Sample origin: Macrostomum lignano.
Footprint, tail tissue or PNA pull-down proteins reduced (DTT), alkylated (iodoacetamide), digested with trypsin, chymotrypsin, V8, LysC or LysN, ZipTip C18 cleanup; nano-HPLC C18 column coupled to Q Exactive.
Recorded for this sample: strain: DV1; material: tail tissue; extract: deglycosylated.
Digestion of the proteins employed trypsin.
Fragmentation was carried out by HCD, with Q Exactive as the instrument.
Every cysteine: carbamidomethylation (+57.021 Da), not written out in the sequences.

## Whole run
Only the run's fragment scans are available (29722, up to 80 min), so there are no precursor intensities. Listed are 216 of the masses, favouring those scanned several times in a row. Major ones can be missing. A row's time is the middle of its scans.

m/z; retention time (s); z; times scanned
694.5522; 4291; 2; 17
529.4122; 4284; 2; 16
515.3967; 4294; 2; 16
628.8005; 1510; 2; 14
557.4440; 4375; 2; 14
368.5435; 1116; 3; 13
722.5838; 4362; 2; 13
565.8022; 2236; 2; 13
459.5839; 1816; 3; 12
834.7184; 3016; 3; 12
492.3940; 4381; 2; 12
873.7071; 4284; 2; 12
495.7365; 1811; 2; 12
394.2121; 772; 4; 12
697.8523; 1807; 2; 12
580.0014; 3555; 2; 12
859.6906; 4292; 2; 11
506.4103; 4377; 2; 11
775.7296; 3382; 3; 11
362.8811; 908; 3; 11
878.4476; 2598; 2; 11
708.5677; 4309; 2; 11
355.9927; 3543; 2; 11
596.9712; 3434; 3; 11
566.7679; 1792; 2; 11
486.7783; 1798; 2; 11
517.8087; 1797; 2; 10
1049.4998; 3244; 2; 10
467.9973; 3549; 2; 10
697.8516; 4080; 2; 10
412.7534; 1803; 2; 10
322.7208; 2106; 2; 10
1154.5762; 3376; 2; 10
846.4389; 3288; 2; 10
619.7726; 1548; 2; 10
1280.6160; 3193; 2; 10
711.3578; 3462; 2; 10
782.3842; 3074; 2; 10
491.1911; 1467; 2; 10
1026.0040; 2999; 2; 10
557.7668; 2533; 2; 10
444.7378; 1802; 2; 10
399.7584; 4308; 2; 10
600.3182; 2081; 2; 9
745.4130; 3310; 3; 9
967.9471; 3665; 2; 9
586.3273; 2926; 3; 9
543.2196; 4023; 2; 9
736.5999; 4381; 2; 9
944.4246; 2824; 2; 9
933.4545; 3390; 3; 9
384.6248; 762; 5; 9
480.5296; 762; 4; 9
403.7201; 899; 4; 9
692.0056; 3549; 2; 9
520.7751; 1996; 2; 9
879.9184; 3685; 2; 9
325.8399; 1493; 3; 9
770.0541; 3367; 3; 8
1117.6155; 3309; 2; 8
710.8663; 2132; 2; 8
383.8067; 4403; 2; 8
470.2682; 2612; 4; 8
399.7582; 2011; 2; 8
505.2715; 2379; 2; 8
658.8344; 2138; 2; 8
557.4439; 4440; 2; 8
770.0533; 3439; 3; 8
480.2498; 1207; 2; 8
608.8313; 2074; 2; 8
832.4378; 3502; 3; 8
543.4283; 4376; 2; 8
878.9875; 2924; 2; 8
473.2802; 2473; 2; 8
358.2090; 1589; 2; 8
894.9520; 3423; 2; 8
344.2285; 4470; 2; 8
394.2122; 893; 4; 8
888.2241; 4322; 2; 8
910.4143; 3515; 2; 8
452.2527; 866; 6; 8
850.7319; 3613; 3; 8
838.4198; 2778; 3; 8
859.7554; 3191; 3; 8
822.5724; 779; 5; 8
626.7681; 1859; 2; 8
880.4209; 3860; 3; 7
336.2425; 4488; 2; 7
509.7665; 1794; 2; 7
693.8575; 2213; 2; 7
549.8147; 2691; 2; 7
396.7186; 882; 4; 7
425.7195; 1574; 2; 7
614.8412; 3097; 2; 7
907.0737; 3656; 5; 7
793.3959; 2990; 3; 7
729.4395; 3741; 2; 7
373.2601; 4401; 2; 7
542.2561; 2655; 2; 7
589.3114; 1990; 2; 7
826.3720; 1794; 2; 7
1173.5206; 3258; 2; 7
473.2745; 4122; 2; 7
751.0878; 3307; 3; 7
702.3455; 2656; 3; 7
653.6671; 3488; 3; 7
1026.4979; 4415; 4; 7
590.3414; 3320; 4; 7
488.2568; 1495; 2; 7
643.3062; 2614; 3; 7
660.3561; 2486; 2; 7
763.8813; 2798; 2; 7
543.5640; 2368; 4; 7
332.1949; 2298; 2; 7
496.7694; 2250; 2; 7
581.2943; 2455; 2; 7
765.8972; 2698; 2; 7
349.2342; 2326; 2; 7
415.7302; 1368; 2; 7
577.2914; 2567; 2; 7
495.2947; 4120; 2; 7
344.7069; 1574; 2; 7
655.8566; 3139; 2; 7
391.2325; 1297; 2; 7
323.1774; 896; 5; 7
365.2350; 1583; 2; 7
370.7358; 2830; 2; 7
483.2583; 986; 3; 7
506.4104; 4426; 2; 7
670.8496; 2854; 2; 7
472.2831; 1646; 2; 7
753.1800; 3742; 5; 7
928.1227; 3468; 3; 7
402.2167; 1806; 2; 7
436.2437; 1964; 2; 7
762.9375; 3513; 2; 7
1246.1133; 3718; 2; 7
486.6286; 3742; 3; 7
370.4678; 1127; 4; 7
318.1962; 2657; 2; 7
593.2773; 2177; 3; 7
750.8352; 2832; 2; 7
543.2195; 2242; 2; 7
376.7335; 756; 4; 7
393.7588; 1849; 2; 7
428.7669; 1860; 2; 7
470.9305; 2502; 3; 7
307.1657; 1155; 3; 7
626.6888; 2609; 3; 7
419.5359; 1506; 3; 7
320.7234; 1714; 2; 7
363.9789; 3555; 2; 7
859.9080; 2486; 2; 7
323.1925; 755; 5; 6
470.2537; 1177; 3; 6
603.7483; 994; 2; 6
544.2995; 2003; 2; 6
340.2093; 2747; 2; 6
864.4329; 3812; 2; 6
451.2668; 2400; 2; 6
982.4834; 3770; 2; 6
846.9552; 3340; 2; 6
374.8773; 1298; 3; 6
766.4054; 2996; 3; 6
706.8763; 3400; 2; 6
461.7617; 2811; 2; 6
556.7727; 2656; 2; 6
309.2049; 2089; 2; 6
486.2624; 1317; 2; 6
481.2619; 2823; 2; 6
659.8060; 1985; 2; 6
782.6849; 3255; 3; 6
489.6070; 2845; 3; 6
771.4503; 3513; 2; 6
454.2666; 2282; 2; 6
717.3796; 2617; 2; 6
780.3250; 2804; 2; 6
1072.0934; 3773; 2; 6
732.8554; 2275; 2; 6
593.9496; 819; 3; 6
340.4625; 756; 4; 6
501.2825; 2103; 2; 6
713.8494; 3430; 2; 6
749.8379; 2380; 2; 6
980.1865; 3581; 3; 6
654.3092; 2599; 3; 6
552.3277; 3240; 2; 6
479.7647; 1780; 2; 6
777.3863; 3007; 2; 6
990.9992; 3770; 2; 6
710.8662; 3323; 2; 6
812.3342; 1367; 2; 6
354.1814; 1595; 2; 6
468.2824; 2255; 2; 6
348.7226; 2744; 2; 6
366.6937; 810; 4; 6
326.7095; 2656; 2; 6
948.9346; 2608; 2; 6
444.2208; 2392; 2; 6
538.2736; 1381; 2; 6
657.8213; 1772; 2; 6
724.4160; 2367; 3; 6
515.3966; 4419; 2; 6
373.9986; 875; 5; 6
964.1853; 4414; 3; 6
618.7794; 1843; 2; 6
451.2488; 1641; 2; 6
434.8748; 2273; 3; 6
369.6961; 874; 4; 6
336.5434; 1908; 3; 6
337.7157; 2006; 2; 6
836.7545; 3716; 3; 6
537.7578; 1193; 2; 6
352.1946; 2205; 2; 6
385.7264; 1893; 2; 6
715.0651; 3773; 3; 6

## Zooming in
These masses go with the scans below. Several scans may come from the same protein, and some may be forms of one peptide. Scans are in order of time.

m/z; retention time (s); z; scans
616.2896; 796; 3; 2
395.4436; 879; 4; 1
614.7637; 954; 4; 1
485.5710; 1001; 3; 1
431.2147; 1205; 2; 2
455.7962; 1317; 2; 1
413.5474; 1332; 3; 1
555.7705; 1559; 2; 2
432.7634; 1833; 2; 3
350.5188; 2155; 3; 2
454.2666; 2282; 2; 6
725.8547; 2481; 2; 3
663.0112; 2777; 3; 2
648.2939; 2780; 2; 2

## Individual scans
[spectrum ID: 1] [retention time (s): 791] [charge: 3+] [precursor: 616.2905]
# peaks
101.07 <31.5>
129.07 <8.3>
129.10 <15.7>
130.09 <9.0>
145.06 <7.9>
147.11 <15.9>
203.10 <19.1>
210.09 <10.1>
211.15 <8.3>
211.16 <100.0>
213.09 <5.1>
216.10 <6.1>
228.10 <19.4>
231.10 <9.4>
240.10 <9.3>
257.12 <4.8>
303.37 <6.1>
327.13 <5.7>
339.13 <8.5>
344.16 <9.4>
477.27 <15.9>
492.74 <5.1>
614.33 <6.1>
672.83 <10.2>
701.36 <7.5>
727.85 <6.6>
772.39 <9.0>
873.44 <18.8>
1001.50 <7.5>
Rank 1: GSTEQSQQQTASHGSSVK
Posterior probability: 0.99
Other candidates: none close
Source protein: HELP domain-containing protein (A0A1I8HE55)
Peak annotations:
Q immonium	101.07
y1-H2O+	129.10
y1-NH3+	130.09
b2+	145.06
y1+	147.11
b3-H2O+	228.10
internal QSQ	344.16
y5+	477.27
y10-NH3++	492.74
y6+	614.33
y13++	672.83
y7+	701.36
y14-H2O++	727.85
y8+	772.39
y9+	873.44
y10+	1001.50

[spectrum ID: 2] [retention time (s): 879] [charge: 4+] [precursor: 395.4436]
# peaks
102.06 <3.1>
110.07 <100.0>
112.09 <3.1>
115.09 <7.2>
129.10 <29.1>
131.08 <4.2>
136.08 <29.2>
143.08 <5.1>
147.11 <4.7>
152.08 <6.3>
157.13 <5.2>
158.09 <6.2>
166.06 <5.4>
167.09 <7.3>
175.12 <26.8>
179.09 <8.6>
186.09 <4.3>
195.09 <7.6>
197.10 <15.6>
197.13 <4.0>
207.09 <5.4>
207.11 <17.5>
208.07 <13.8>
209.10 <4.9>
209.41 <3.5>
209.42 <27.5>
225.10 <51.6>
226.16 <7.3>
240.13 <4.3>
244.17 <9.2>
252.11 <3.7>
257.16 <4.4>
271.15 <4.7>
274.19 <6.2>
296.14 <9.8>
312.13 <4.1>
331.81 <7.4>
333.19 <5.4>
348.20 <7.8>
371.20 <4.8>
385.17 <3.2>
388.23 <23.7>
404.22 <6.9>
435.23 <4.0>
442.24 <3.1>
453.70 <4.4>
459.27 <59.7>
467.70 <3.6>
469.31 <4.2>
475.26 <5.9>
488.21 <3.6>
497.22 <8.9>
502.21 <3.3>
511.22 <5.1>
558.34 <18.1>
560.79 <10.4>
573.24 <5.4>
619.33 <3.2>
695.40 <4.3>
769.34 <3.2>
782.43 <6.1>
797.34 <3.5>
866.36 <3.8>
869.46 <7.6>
Rank 1: SHAYGGHSSHVANVR
Posterior probability: 0.99
Other candidates: none close
Source protein: HELP domain-containing protein (A0A1I8HE55)
Peak annotations:
H immonium	110.07
R-NH3 immonium	112.09
Y immonium	136.08
y1-NH3+	158.09
internal GH-CO	167.09
y1+	175.12
internal AN	186.09
internal GH	195.09
a2+	197.10
b2-H2O+	207.09
internal HA	209.10
b2+	225.10
internal GGH	252.11
y2-NH3+	257.16
y2+	274.19
b3+	296.14
internal HSS	312.13
y6++	348.20
y3-NH3+	371.20
y3+	388.23
y8++	435.23
y4-NH3+	442.24
y4+	459.27
b10-H2O++	502.21
b10++	511.22
y5+	558.34
y11++	560.79
b6+	573.24
y6+	695.40
a8+	769.34
y7+	782.43
b8+	797.34
b9-H2O+	866.36
y8+	869.46

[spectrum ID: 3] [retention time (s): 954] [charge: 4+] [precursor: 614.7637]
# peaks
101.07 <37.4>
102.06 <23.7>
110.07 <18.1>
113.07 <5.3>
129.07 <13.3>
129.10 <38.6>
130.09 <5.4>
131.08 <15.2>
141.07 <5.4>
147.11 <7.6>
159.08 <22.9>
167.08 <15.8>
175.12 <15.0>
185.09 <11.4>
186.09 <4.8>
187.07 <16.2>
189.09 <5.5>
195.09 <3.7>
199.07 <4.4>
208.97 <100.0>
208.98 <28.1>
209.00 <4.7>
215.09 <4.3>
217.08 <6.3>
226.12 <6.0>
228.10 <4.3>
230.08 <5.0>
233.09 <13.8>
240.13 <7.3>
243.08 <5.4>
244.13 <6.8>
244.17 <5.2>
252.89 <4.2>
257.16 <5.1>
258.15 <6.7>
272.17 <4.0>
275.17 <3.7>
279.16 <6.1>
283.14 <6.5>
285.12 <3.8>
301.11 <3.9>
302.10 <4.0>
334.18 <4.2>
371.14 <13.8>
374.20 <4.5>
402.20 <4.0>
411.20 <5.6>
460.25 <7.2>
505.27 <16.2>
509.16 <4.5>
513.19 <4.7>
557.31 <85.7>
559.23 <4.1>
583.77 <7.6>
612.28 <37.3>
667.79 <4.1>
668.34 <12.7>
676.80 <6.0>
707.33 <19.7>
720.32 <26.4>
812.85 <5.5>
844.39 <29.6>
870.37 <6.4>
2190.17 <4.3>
Rank 1: ASSGVEGEDGGASEGGAGHHSDTTQR
Posterior probability: 0.90
Other candidates: none close
Source protein: BSD domain-containing protein (A0A1I8GBB0)
Peak annotations:
Q immonium	101.07
E immonium	102.06
H immonium	110.07
a2+	131.08
b2-H2O+	141.07
b2+	159.08
y1+	175.12
internal GGA	186.09
internal SGV-H2O	226.12
b3-H2O+	228.10
internal DGG	230.08
internal SGV	244.13
b4-H2O+	285.12
internal DGGA	301.11
internal GED	302.10
a5+	374.20
b5+	402.20
y4+	505.27
y11++	583.77
y12++	612.28
y13-H2O++	667.79
y13++	676.80
y6+	707.33
y14++	720.32
y17++	812.85
y7+	844.39
y18++	870.37

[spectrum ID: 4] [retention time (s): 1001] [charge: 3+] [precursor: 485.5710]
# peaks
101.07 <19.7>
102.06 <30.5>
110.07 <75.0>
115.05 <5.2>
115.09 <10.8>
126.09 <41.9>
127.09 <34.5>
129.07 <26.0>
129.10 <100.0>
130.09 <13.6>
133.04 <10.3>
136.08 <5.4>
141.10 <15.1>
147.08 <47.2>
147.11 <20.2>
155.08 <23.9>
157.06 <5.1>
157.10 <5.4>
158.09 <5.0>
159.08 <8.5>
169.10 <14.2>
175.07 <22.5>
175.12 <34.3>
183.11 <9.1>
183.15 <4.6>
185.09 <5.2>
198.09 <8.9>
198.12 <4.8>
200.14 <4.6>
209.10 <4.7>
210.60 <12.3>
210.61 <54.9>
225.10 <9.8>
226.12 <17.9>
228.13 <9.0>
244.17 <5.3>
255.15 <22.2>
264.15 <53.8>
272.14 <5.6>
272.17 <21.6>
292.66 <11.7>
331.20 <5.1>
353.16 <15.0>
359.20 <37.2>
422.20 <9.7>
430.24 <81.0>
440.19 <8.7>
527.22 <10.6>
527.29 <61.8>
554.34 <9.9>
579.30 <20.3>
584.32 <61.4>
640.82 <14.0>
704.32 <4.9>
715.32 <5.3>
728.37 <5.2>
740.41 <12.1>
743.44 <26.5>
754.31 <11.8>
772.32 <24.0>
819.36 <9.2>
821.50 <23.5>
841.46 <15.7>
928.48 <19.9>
Rank 1: SSSGAHSTGVGPASPR
Posterior probability: 0.99
Other candidates: none close
Source protein: HELP domain-containing protein (A0A1I8HE55)
Peak annotations:
internal GA-CO	101.07
H immonium	110.07
internal GP-CO	127.09
internal GA	129.07
internal GV-CO	129.10
internal PA-CO	141.10
a2+	147.08
internal GP	155.08
b2-H2O+	157.06
internal GV	157.10
y1-NH3+	158.09
internal TG	159.08
internal PA	169.10
b2+	175.07
y1+	175.12
internal SP	185.09
internal AH	209.10
internal HS	225.10
internal GPA	226.12
y2-NH3+	255.15
y5++	264.15
y2+	272.17
y6++	292.66
internal SGAH	353.16
y3+	359.20
y4+	430.24
b6+	527.22
y5+	527.29
y6+	584.32
y14++	640.82
y8+	740.41
b9-H2O+	754.31
b9+	772.32
y9+	841.46
y10+	928.48

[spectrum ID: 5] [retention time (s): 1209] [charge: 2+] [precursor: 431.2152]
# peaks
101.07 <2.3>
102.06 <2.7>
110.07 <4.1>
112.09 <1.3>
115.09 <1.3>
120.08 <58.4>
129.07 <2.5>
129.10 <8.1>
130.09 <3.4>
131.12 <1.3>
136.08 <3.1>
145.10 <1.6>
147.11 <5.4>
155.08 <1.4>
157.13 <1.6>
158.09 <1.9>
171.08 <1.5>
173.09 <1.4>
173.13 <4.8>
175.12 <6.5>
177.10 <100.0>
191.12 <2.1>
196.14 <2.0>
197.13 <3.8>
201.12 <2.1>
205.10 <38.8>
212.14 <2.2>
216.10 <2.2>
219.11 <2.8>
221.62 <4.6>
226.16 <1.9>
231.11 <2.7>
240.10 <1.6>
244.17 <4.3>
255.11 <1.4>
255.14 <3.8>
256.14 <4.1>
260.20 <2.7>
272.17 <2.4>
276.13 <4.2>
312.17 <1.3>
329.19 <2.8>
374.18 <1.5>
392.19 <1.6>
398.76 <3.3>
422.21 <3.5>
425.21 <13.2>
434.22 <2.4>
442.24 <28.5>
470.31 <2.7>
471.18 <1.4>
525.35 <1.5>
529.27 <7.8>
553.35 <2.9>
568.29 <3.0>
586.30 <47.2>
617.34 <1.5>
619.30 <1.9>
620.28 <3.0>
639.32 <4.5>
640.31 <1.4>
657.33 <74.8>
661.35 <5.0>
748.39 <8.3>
Rank 1: FGAGQPER
Posterior probability: 0.90
Other candidates: none close
Source protein: FIST_C domain-containing protein (BOX15_Mlig000067g2, A0A267G3S5)
Peak annotations:
Q immonium	101.07
E immonium	102.06
R-NH3 immonium	112.09
F immonium	120.08
internal GA	129.07
y1-NH3+	158.09
y1+	175.12
a2+	177.10
b2+	205.10
y4-H2O++	256.14
b3+	276.13
p-H2O++	422.21
y4+	529.27
y5-H2O+	568.29
y5+	586.30
y6-H2O+	639.32
y6-NH3+	640.31
y6+	657.33

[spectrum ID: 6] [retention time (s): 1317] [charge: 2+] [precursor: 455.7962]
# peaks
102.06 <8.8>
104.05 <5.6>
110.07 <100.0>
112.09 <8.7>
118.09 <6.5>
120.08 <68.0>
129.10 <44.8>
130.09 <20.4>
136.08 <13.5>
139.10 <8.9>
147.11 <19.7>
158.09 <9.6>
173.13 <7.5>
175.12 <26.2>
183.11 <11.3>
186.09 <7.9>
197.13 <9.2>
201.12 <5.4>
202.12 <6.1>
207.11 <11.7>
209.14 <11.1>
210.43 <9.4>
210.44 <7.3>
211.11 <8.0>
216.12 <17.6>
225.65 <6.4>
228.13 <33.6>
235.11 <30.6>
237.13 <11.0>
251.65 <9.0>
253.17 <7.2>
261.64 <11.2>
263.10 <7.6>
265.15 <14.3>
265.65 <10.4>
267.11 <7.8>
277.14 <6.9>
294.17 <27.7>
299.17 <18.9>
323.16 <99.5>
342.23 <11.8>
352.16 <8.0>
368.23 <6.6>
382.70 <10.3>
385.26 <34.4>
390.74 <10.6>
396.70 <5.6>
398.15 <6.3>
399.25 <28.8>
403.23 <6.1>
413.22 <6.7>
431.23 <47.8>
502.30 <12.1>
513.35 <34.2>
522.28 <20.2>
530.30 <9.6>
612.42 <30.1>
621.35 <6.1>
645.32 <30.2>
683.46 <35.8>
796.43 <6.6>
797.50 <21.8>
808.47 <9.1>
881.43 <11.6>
Rank 1: INAVKPLR
Posterior probability: 0.99
Other candidates: none close
Source protein: 60S ribosomal protein L32 (BOX15_Mlig014774g1, A0A267ETT5)
Peak annotations:
R-NH3 immonium	112.09
y1-NH3+	158.09
y1+	175.12
b2-NH3+	211.11
b2+	228.13
b3+	299.17
y6++	342.23
y3-NH3+	368.23
y3+	385.26
y7-NH3++	390.74
y7++	399.25
y4+	513.35
y5+	612.42
y6+	683.46
y7+	797.50

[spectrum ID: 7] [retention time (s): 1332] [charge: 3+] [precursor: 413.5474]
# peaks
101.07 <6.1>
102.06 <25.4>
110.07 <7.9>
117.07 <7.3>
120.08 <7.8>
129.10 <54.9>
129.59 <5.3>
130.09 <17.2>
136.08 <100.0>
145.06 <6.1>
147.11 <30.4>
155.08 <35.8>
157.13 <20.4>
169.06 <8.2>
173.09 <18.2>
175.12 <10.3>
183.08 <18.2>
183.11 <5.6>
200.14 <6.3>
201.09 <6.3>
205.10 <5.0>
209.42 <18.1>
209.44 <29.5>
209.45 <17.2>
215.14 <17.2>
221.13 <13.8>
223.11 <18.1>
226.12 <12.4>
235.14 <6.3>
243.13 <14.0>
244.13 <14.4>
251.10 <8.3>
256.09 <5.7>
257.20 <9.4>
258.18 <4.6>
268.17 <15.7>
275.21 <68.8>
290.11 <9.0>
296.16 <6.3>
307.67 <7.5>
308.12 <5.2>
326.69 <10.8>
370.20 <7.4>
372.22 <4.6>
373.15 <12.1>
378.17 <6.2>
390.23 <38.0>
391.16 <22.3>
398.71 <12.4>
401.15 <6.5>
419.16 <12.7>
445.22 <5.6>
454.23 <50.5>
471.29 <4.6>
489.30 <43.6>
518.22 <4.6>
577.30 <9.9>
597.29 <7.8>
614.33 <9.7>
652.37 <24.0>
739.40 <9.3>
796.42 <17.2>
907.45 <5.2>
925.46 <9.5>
Rank 1: EAIEGSYVDKK
Posterior probability: 0.99
Other candidates: none close
Source protein: Small ribosomal subunit protein uS17 (BOX15_Mlig014973g1, A0A267DMY8)
Peak annotations:
a1+	102.06
internal GS-CO	117.07
y1-H2O+	129.10
y2-NH3++	129.59
y1-NH3+	130.09
Y immonium	136.08
internal GS	145.06
y1+	147.11
a2+	173.09
b2-H2O+	183.08
b2+	201.09
internal IE-CO	215.14
internal SY-CO	223.11
internal IE	243.13
internal DK	244.13
internal SY	251.10
y2-H2O+	257.20
y2-NH3+	258.18
y2+	275.21
internal GSY-H2O	290.11
b3-H2O+	296.16
internal GSY	308.12
y5++	326.69
y6++	370.20
y3-H2O+	372.22
internal YVD	378.17
y3+	390.23
y7++	398.71
y8-H2O++	454.23
y4-H2O+	471.29
y4+	489.30
y5+	652.37
y6+	739.40
y7+	796.42
y8-H2O+	907.45
y8+	925.46

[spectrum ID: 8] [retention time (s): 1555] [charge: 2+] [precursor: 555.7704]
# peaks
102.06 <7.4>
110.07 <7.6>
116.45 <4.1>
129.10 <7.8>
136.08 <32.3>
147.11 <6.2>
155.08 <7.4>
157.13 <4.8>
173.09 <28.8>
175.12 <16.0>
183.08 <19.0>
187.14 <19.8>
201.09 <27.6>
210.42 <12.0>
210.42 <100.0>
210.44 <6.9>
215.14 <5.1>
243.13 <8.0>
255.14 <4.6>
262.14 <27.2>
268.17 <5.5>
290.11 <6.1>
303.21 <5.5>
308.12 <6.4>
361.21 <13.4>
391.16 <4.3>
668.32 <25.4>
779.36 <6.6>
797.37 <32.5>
Compared with scan 7, the neutral mass is about 128.09 Da lighter. Shared peaks include that scan's b2+ and y1+. Moved by the same mass: that scan's y3+ to 262.14 (y2+ here), y4+ to 361.21 (y3+ here), y7+ to 668.32 (y6+ here), y8+ to 797.37 (y7+ here).
Rank 1: EAIEGSYVDK
Posterior probability: 0.99
Other candidates: none close
Source protein: Small ribosomal subunit protein uS17 (BOX15_Mlig014973g1, A0A267DMY8)
Peak annotations:
a1+	102.06
y1-H2O+	129.10
Y immonium	136.08
y1+	147.11
a2+	173.09
b2-H2O+	183.08
b2+	201.09
internal IE-CO	215.14
internal IE	243.13
y2+	262.14
internal GSY-H2O	290.11
internal GSY	308.12
y3+	361.21
y6+	668.32
y7-H2O+	779.36
y7+	797.37

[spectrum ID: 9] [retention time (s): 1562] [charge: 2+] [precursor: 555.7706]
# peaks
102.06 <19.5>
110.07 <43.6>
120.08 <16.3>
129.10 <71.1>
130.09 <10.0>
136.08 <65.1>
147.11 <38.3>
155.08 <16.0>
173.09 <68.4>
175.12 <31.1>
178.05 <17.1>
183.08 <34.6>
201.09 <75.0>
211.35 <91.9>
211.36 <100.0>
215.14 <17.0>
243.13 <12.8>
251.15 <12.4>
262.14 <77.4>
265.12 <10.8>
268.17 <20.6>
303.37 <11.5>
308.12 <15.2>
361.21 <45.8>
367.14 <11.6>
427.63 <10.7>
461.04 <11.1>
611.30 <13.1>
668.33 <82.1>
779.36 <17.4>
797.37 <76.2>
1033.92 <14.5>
Same precursor as scan 8 and at about the same time. The peaks in common include scan 8's b2+, y1+, y2+, y3+, y6+ and y7+.
Rank 1: EAIEGSYVDK
Posterior probability: 0.99
Other candidates: none close
Source protein: Small ribosomal subunit protein uS17 (BOX15_Mlig014973g1, A0A267DMY8)
Peak annotations:
a1+	102.06
y1-H2O+	129.10
y1-NH3+	130.09
Y immonium	136.08
y1+	147.11
a2+	173.09
b2-H2O+	183.08
b2+	201.09
internal IE-CO	215.14
internal IE	243.13
y2+	262.14
internal GSY	308.12
y3+	361.21
y5+	611.30
y6+	668.33
y7-H2O+	779.36
y7+	797.37

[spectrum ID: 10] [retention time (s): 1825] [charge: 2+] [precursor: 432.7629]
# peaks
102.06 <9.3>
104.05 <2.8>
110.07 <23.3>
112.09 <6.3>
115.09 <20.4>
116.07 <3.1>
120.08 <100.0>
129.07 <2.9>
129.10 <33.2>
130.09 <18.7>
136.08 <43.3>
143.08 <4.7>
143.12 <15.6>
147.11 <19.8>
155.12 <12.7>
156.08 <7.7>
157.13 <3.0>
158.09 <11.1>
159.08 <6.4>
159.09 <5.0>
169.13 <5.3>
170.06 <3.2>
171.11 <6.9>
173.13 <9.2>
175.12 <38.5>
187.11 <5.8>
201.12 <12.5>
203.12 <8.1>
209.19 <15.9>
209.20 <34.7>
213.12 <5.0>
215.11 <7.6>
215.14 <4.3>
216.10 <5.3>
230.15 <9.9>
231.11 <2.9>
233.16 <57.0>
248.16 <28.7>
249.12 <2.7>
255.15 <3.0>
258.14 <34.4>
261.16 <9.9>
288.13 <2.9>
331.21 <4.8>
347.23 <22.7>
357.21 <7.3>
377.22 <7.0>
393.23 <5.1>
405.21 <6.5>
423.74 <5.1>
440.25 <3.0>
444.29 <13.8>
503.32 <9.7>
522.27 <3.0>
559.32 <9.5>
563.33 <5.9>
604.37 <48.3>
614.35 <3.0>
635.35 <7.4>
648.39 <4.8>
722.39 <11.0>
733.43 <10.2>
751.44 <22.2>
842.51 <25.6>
Rank 1: IFTGVVTK
Posterior probability: 0.99
Other candidates: none close
Source protein: Small ribosomal subunit protein uS17 (BOX15_Mlig014973g1, A0A267DMY8)
Peak annotations:
F immonium	120.08
y1-H2O+	129.10
y1-NH3+	130.09
y1+	147.11
internal TG	159.08
internal VT-CO	173.13
internal VT	201.12
y4-NH3++	215.14
y2-H2O+	230.15
internal FT-H2O	231.11
a2+	233.16
y2+	248.16
internal FT	249.12
internal TGV	258.14
b2+	261.16
y3+	347.23
internal TGVV	357.21
internal FTGV	405.21
y5+	503.32
y6+	604.37
y7-H2O+	733.43
y7+	751.44

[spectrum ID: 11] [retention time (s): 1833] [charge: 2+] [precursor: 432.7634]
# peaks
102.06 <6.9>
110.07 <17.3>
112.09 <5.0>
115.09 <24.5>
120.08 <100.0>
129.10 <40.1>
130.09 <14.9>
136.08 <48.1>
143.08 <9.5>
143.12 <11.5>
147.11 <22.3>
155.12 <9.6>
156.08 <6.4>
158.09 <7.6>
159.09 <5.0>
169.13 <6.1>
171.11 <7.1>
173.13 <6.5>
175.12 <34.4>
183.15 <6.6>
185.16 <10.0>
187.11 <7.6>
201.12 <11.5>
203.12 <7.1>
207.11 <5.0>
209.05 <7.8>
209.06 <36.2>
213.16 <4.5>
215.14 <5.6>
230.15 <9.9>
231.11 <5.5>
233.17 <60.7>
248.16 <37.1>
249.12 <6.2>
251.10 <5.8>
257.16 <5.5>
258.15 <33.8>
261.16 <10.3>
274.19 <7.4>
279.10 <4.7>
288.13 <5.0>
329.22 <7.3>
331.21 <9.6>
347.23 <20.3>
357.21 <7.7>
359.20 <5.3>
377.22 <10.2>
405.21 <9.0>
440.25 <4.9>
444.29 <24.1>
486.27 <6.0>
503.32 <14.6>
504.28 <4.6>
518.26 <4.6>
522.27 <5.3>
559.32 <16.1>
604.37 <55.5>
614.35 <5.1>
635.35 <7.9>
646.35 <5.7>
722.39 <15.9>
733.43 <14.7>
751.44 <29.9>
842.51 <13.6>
Same precursor as scan 10 and at about the same time. Recurring here: that scan's b2+, y1+, y2+, y3+, y5+, y6+ and y7+.
Rank 1: IFTGVVTK
Posterior probability: 0.99
Other candidates: none close
Source protein: Small ribosomal subunit protein uS17 (BOX15_Mlig014973g1, A0A267DMY8)
Peak annotations:
F immonium	120.08
y1-H2O+	129.10
y1-NH3+	130.09
y1+	147.11
internal VT-CO	173.13
internal VT	201.12
y4-NH3++	215.14
y2-H2O+	230.15
internal FT-H2O	231.11
a2+	233.17
y2+	248.16
internal FT	249.12
internal TGV	258.15
b2+	261.16
y3-H2O+	329.22
y3+	347.23
internal TGVV	357.21
internal FTGV	405.21
y5+	503.32
y6+	604.37
y7-H2O+	733.43
y7+	751.44

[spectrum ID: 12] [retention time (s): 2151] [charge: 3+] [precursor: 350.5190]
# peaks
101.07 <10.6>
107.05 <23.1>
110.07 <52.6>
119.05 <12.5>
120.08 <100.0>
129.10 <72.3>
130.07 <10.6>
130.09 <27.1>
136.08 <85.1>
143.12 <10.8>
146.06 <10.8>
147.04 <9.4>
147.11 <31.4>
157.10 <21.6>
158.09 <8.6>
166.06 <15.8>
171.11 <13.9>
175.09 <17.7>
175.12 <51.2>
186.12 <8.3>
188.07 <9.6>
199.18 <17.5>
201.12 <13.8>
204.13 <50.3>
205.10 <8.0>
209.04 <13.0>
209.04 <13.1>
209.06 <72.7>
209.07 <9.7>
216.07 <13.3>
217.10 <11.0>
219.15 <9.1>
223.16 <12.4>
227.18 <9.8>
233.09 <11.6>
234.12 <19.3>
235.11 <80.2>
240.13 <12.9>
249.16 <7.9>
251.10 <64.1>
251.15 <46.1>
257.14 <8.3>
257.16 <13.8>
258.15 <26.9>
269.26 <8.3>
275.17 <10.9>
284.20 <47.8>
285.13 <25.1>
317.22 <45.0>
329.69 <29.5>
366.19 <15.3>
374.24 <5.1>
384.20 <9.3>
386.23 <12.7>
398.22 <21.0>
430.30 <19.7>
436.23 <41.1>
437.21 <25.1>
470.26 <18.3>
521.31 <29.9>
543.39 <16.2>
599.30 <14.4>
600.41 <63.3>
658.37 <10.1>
Rank 1: DYLHFVQK
Posterior probability: 0.99
Other candidates: none close
Source protein: Small ribosomal subunit protein uS17 (BOX15_Mlig014973g1, A0A267DMY8)
Peak annotations:
Q immonium	101.07
H immonium	110.07
F immonium	120.08
y1-H2O+	129.10
y1-NH3+	130.09
Y immonium	136.08
y1+	147.11
a2+	251.10
y2-H2O+	257.16
y2-NH3+	258.15
y2+	275.17
y5++	329.69
y3+	374.24
internal HFV	384.20
y6++	386.23
internal LHF	398.22
y4+	521.31
y5+	658.37

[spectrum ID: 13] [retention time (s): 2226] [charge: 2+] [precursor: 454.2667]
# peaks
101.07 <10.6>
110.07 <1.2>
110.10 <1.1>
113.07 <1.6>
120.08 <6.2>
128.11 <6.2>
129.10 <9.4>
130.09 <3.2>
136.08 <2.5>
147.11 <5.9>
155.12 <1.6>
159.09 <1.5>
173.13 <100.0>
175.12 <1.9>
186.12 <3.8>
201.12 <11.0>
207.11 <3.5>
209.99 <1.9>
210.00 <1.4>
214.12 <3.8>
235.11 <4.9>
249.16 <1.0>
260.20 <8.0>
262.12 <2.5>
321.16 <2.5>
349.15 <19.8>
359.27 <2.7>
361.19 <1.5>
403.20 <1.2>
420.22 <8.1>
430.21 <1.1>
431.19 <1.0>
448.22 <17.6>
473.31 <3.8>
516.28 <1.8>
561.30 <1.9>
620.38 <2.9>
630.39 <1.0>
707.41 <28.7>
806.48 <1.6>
Rank 1: TVSFNVIK
Posterior probability: 0.99
Other candidates: none close
Source protein: Small ribosomal subunit protein uS17 (BOX15_Mlig014973g1, A0A267DMY8)
Peak annotations:
F immonium	120.08
y1-H2O+	129.10
y1-NH3+	130.09
y1+	147.11
a2+	173.13
internal NV-CO	186.12
b2+	201.12
internal SF-CO	207.11
internal NV	214.12
internal SF	235.11
y2+	260.20
internal FN	262.12
internal SFN	349.15
y3+	359.27
internal FNV	361.19
internal VSFN	448.22
y4+	473.31
y5+	620.38
y6+	707.41
y7+	806.48

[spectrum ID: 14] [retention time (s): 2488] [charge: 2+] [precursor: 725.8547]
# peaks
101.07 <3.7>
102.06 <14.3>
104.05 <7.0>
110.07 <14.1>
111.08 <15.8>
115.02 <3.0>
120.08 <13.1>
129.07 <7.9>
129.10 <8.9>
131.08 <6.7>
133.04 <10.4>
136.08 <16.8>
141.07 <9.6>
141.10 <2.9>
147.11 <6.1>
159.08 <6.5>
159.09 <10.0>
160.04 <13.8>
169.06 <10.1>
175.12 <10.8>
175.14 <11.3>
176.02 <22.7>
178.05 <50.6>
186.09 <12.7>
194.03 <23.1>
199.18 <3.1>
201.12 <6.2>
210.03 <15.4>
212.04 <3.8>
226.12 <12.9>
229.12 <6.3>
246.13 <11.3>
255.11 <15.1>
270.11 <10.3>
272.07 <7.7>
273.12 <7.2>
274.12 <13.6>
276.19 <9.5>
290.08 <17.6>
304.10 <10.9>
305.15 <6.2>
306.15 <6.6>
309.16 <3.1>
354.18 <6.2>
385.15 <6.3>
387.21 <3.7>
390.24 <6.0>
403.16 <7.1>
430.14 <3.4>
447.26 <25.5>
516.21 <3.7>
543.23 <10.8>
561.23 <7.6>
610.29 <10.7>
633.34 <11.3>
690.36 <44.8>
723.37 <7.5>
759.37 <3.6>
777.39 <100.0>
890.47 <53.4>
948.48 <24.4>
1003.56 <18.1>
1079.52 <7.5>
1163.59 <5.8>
Rank 1: GQSVMPQIGFGSDK
Posterior probability: 0.95
Other candidates: none close
Source protein: 60S ribosomal protein L32 (BOX15_Mlig014774g1, A0A267ETT5)
Peak annotations:
Q immonium	101.07
M immonium	104.05
F immonium	120.08
y1-H2O+	129.10
y1+	147.11
b2-NH3+	169.06
b2+	186.09
b3-H2O+	255.11
b3+	273.12
b4-H2O+	354.18
y6+	610.29
y7+	723.37
y9+	948.48
y10+	1079.52

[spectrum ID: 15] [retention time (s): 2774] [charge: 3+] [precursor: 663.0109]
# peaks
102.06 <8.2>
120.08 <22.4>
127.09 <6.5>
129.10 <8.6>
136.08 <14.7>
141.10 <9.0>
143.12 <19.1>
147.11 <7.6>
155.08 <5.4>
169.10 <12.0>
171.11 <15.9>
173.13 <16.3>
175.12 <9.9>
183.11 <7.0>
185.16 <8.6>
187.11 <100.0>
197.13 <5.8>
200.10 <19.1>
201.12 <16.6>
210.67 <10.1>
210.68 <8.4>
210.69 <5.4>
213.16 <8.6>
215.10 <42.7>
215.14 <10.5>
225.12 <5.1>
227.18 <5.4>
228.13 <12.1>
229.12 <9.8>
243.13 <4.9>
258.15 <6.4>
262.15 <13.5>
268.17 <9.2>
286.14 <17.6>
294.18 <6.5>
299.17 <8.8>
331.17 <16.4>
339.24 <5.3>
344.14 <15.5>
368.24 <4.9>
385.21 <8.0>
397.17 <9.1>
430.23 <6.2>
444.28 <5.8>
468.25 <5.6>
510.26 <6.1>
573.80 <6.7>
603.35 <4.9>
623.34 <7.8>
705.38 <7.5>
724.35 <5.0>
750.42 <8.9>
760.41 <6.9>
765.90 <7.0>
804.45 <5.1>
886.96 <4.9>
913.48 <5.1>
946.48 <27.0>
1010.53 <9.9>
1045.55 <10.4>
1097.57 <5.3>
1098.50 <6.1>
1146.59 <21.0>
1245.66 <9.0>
Rank 1: DVELGDIVTVGECRPLSK
Posterior probability: 0.99
Other candidates: none close
Source protein: Small ribosomal subunit protein uS17 (BOX15_Mlig014973g1, A0A267DMY8)
Peak annotations:
E immonium	102.06
y1-H2O+	129.10
y1+	147.11
a2+	187.11
b2+	215.10
internal TVG	258.15
internal LGD	286.14
b3+	344.14
internal GDIV	385.21
y4+	444.28
y10++	573.80
y11++	623.34
b7-H2O+	724.35
y6+	760.41
y14++	765.90
y16++	886.96
y8+	946.48
y9+	1045.55
y10+	1146.59
y11+	1245.66

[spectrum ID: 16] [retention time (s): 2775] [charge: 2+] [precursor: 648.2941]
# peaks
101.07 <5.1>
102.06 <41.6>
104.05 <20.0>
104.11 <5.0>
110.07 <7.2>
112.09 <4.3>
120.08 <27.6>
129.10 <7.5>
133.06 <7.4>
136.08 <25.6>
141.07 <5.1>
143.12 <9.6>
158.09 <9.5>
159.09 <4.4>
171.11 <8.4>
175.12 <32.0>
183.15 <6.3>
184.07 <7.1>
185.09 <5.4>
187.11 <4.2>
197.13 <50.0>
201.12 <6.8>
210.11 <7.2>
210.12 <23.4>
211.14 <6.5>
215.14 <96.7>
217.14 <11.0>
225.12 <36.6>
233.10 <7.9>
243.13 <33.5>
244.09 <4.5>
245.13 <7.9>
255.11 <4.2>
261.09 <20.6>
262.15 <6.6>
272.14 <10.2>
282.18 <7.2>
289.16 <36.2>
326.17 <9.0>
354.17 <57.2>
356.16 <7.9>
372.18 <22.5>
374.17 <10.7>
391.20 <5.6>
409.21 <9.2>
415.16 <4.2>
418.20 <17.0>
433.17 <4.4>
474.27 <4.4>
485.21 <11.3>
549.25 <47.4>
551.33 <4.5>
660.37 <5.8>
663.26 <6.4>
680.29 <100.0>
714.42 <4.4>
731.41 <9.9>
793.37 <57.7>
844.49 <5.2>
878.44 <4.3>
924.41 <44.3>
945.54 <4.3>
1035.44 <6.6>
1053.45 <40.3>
Rank 1: ELEMLMMENR
Posterior probability: 0.99
Other candidates: none close
Source protein: 60S ribosomal protein L32 (BOX15_Mlig014774g1, A0A267ETT5)
Peak annotations:
a1+	102.06
M immonium	104.05
R-NH3 immonium	112.09
y1-NH3+	158.09
y1+	175.12
a2+	215.14
internal ML-CO	217.14
b2-H2O+	225.12
internal EM-CO	233.10
b2+	243.13
internal EN	244.09
internal ML	245.13
internal EM	261.09
y2-NH3+	272.14
y2+	289.16
b3-H2O+	354.17
internal LEM-H2O	356.16
b3+	372.18
internal LEM	374.17
y3+	418.20
b4-H2O+	485.21
y4+	549.25
y5-NH3+	663.26
y5+	680.29
y6+	793.37
y7+	924.41
y8-H2O+	1035.44
y8+	1053.45

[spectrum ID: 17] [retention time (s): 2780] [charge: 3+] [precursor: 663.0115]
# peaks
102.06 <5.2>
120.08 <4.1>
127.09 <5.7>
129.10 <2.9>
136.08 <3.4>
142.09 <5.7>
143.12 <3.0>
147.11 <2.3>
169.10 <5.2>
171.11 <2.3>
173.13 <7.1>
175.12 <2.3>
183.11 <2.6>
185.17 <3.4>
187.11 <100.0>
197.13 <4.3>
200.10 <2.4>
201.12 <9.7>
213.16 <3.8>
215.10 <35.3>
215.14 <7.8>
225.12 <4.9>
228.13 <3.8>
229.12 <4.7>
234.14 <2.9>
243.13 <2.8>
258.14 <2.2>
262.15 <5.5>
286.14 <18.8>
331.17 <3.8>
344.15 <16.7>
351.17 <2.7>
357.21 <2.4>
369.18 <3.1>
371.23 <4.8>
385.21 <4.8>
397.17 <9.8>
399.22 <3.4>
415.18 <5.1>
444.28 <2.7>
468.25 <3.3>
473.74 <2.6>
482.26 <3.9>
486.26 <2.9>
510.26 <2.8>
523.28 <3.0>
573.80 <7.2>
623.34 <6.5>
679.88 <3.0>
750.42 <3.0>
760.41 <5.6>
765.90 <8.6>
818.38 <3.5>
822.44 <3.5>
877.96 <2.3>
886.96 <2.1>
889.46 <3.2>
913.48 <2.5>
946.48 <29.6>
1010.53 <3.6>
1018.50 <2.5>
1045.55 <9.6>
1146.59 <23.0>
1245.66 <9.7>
The same precursor as scan 15 and at about the same time. The peaks in common include scan 15's y8+, y9+, y10+, y10++, y11+, y11++, y14++ and y16++.
Rank 1: DVELGDIVTVGECRPLSK
Posterior probability: 0.99
Other candidates: none close
Source protein: Small ribosomal subunit protein uS17 (BOX15_Mlig014973g1, A0A267DMY8)
Peak annotations:
E immonium	102.06
y1-H2O+	129.10
internal LG-CO	143.12
y1+	147.11
internal LG	171.11
internal VT-CO	173.13
internal VT-H2O	183.11
internal IV-CO	185.17
a2+	187.11
internal VT	201.12
internal IV	213.16
b2+	215.10
internal EL-CO	215.14
internal EL-H2O	225.12
internal VE	229.12
y2+	234.14
internal EL	243.13
internal TVG	258.14
internal LGD	286.14
b3+	344.15
internal VTVG	357.21
internal GDIV	385.21
internal VELG	399.22
internal ELGD	415.18
y4+	444.28
y8++	473.74
y9++	523.28
y10++	573.80
y11++	623.34
y12++	679.88
y6+	760.41
y14++	765.90
y15++	822.44
y16-H2O++	877.96
y16++	886.96
y7+	889.46
y8+	946.48
y9+	1045.55
y10+	1146.59
y11+	1245.66

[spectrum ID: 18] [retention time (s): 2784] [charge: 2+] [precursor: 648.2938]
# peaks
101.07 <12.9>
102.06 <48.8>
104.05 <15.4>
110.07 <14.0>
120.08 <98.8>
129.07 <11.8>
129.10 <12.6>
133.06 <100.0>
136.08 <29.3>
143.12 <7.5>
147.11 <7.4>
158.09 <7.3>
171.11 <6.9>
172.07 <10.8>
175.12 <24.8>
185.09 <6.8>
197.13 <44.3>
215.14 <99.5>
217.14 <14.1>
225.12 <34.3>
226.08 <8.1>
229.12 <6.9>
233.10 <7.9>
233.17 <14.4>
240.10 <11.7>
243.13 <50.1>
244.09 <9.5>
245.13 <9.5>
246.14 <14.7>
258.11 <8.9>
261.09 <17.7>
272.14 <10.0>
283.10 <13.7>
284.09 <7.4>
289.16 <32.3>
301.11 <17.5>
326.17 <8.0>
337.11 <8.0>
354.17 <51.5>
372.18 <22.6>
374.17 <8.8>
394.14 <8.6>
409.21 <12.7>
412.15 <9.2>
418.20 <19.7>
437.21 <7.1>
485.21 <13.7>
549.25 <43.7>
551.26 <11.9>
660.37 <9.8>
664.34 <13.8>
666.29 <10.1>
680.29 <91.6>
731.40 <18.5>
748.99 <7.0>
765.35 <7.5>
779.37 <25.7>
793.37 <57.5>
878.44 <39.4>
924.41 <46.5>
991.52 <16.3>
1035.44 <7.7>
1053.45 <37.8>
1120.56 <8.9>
Same precursor as scan 16 and at about the same time. Shared peaks include that scan's y1+, y2+, y3+, y4+, y5+, y6+, y7+ and y8+.
Rank 1: ELEMLMMENR
Posterior probability: 0.99
Other candidates: none close
Source protein: 60S ribosomal protein L32 (BOX15_Mlig014774g1, A0A267ETT5)
Peak annotations:
a1+	102.06
M immonium	104.05
y1-NH3+	158.09
y1+	175.12
a2+	215.14
internal ML-CO	217.14
b2-H2O+	225.12
internal EN-H2O	226.08
internal EM-CO	233.10
b2+	243.13
internal EN	244.09
internal ML	245.13
internal EM	261.09
y2-NH3+	272.14
y2+	289.16
b3-H2O+	354.17
b3+	372.18
internal LEM	374.17
y3+	418.20
b4-H2O+	485.21
y4+	549.25
y5+	680.29
y6+	793.37
y7+	924.41
y8-H2O+	1035.44
y8+	1053.45

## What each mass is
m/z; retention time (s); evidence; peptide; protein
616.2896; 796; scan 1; GSTEQSQQQTASHGSSVK; HELP domain-containing protein (A0A1I8HE55)
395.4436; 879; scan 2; SHAYGGHSSHVANVR; HELP domain-containing protein (A0A1I8HE55)
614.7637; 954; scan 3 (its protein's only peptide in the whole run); ASSGVEGEDGGASEGGAGHHSDTTQR; BSD domain-containing protein (A0A1I8GBB0) (rests on one peptide)
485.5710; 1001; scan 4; SSSGAHSTGVGPASPR; HELP domain-containing protein (A0A1I8HE55)
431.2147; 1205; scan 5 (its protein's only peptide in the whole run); FGAGQPER; FIST_C domain-containing protein (A0A267G3S5) (rests on one peptide)
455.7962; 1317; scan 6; INAVKPLR; 60S ribosomal protein L32 (A0A267ETT5)
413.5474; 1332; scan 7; EAIEGSYVDKK; Small ribosomal subunit protein uS17 (A0A267DMY8)
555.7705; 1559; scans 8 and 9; EAIEGSYVDK; Small ribosomal subunit protein uS17 (A0A267DMY8)
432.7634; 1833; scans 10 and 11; IFTGVVTK; Small ribosomal subunit protein uS17 (A0A267DMY8)
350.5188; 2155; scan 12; DYLHFVQK; Small ribosomal subunit protein uS17 (A0A267DMY8)
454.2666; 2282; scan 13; TVSFNVIK; Small ribosomal subunit protein uS17 (A0A267DMY8)
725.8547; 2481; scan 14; GQSVMPQIGFGSDK; 60S ribosomal protein L32 (A0A267ETT5)
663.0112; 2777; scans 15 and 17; DVELGDIVTVGECRPLSK; Small ribosomal subunit protein uS17 (A0A267DMY8)
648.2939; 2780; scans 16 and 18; ELEMLMMENR; 60S ribosomal protein L32 (A0A267ETT5)

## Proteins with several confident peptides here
- Scans 1, 2 and 4: 3 peptides of HELP domain-containing protein (A0A1I8HE55). These scans cover residues 198-213, 225-242 and 844-858 of its 884 residues.
- Scans 6, 14, 16 and 18: 3 peptides of 60S ribosomal protein L32 (BOX15_Mlig014774g1, A0A267ETT5). These scans cover residues 6-13, 56-69 and 89-98 of its 141 residues.
- Scans 7, 8, 9, 10, 11, 12, 13, 15 and 17: 6 peptides of Small ribosomal subunit protein uS17 (BOX15_Mlig014973g1, A0A267DMY8). These scans cover residues 44-54, 67-74, 86-93 and 114-139 of its 155 residues.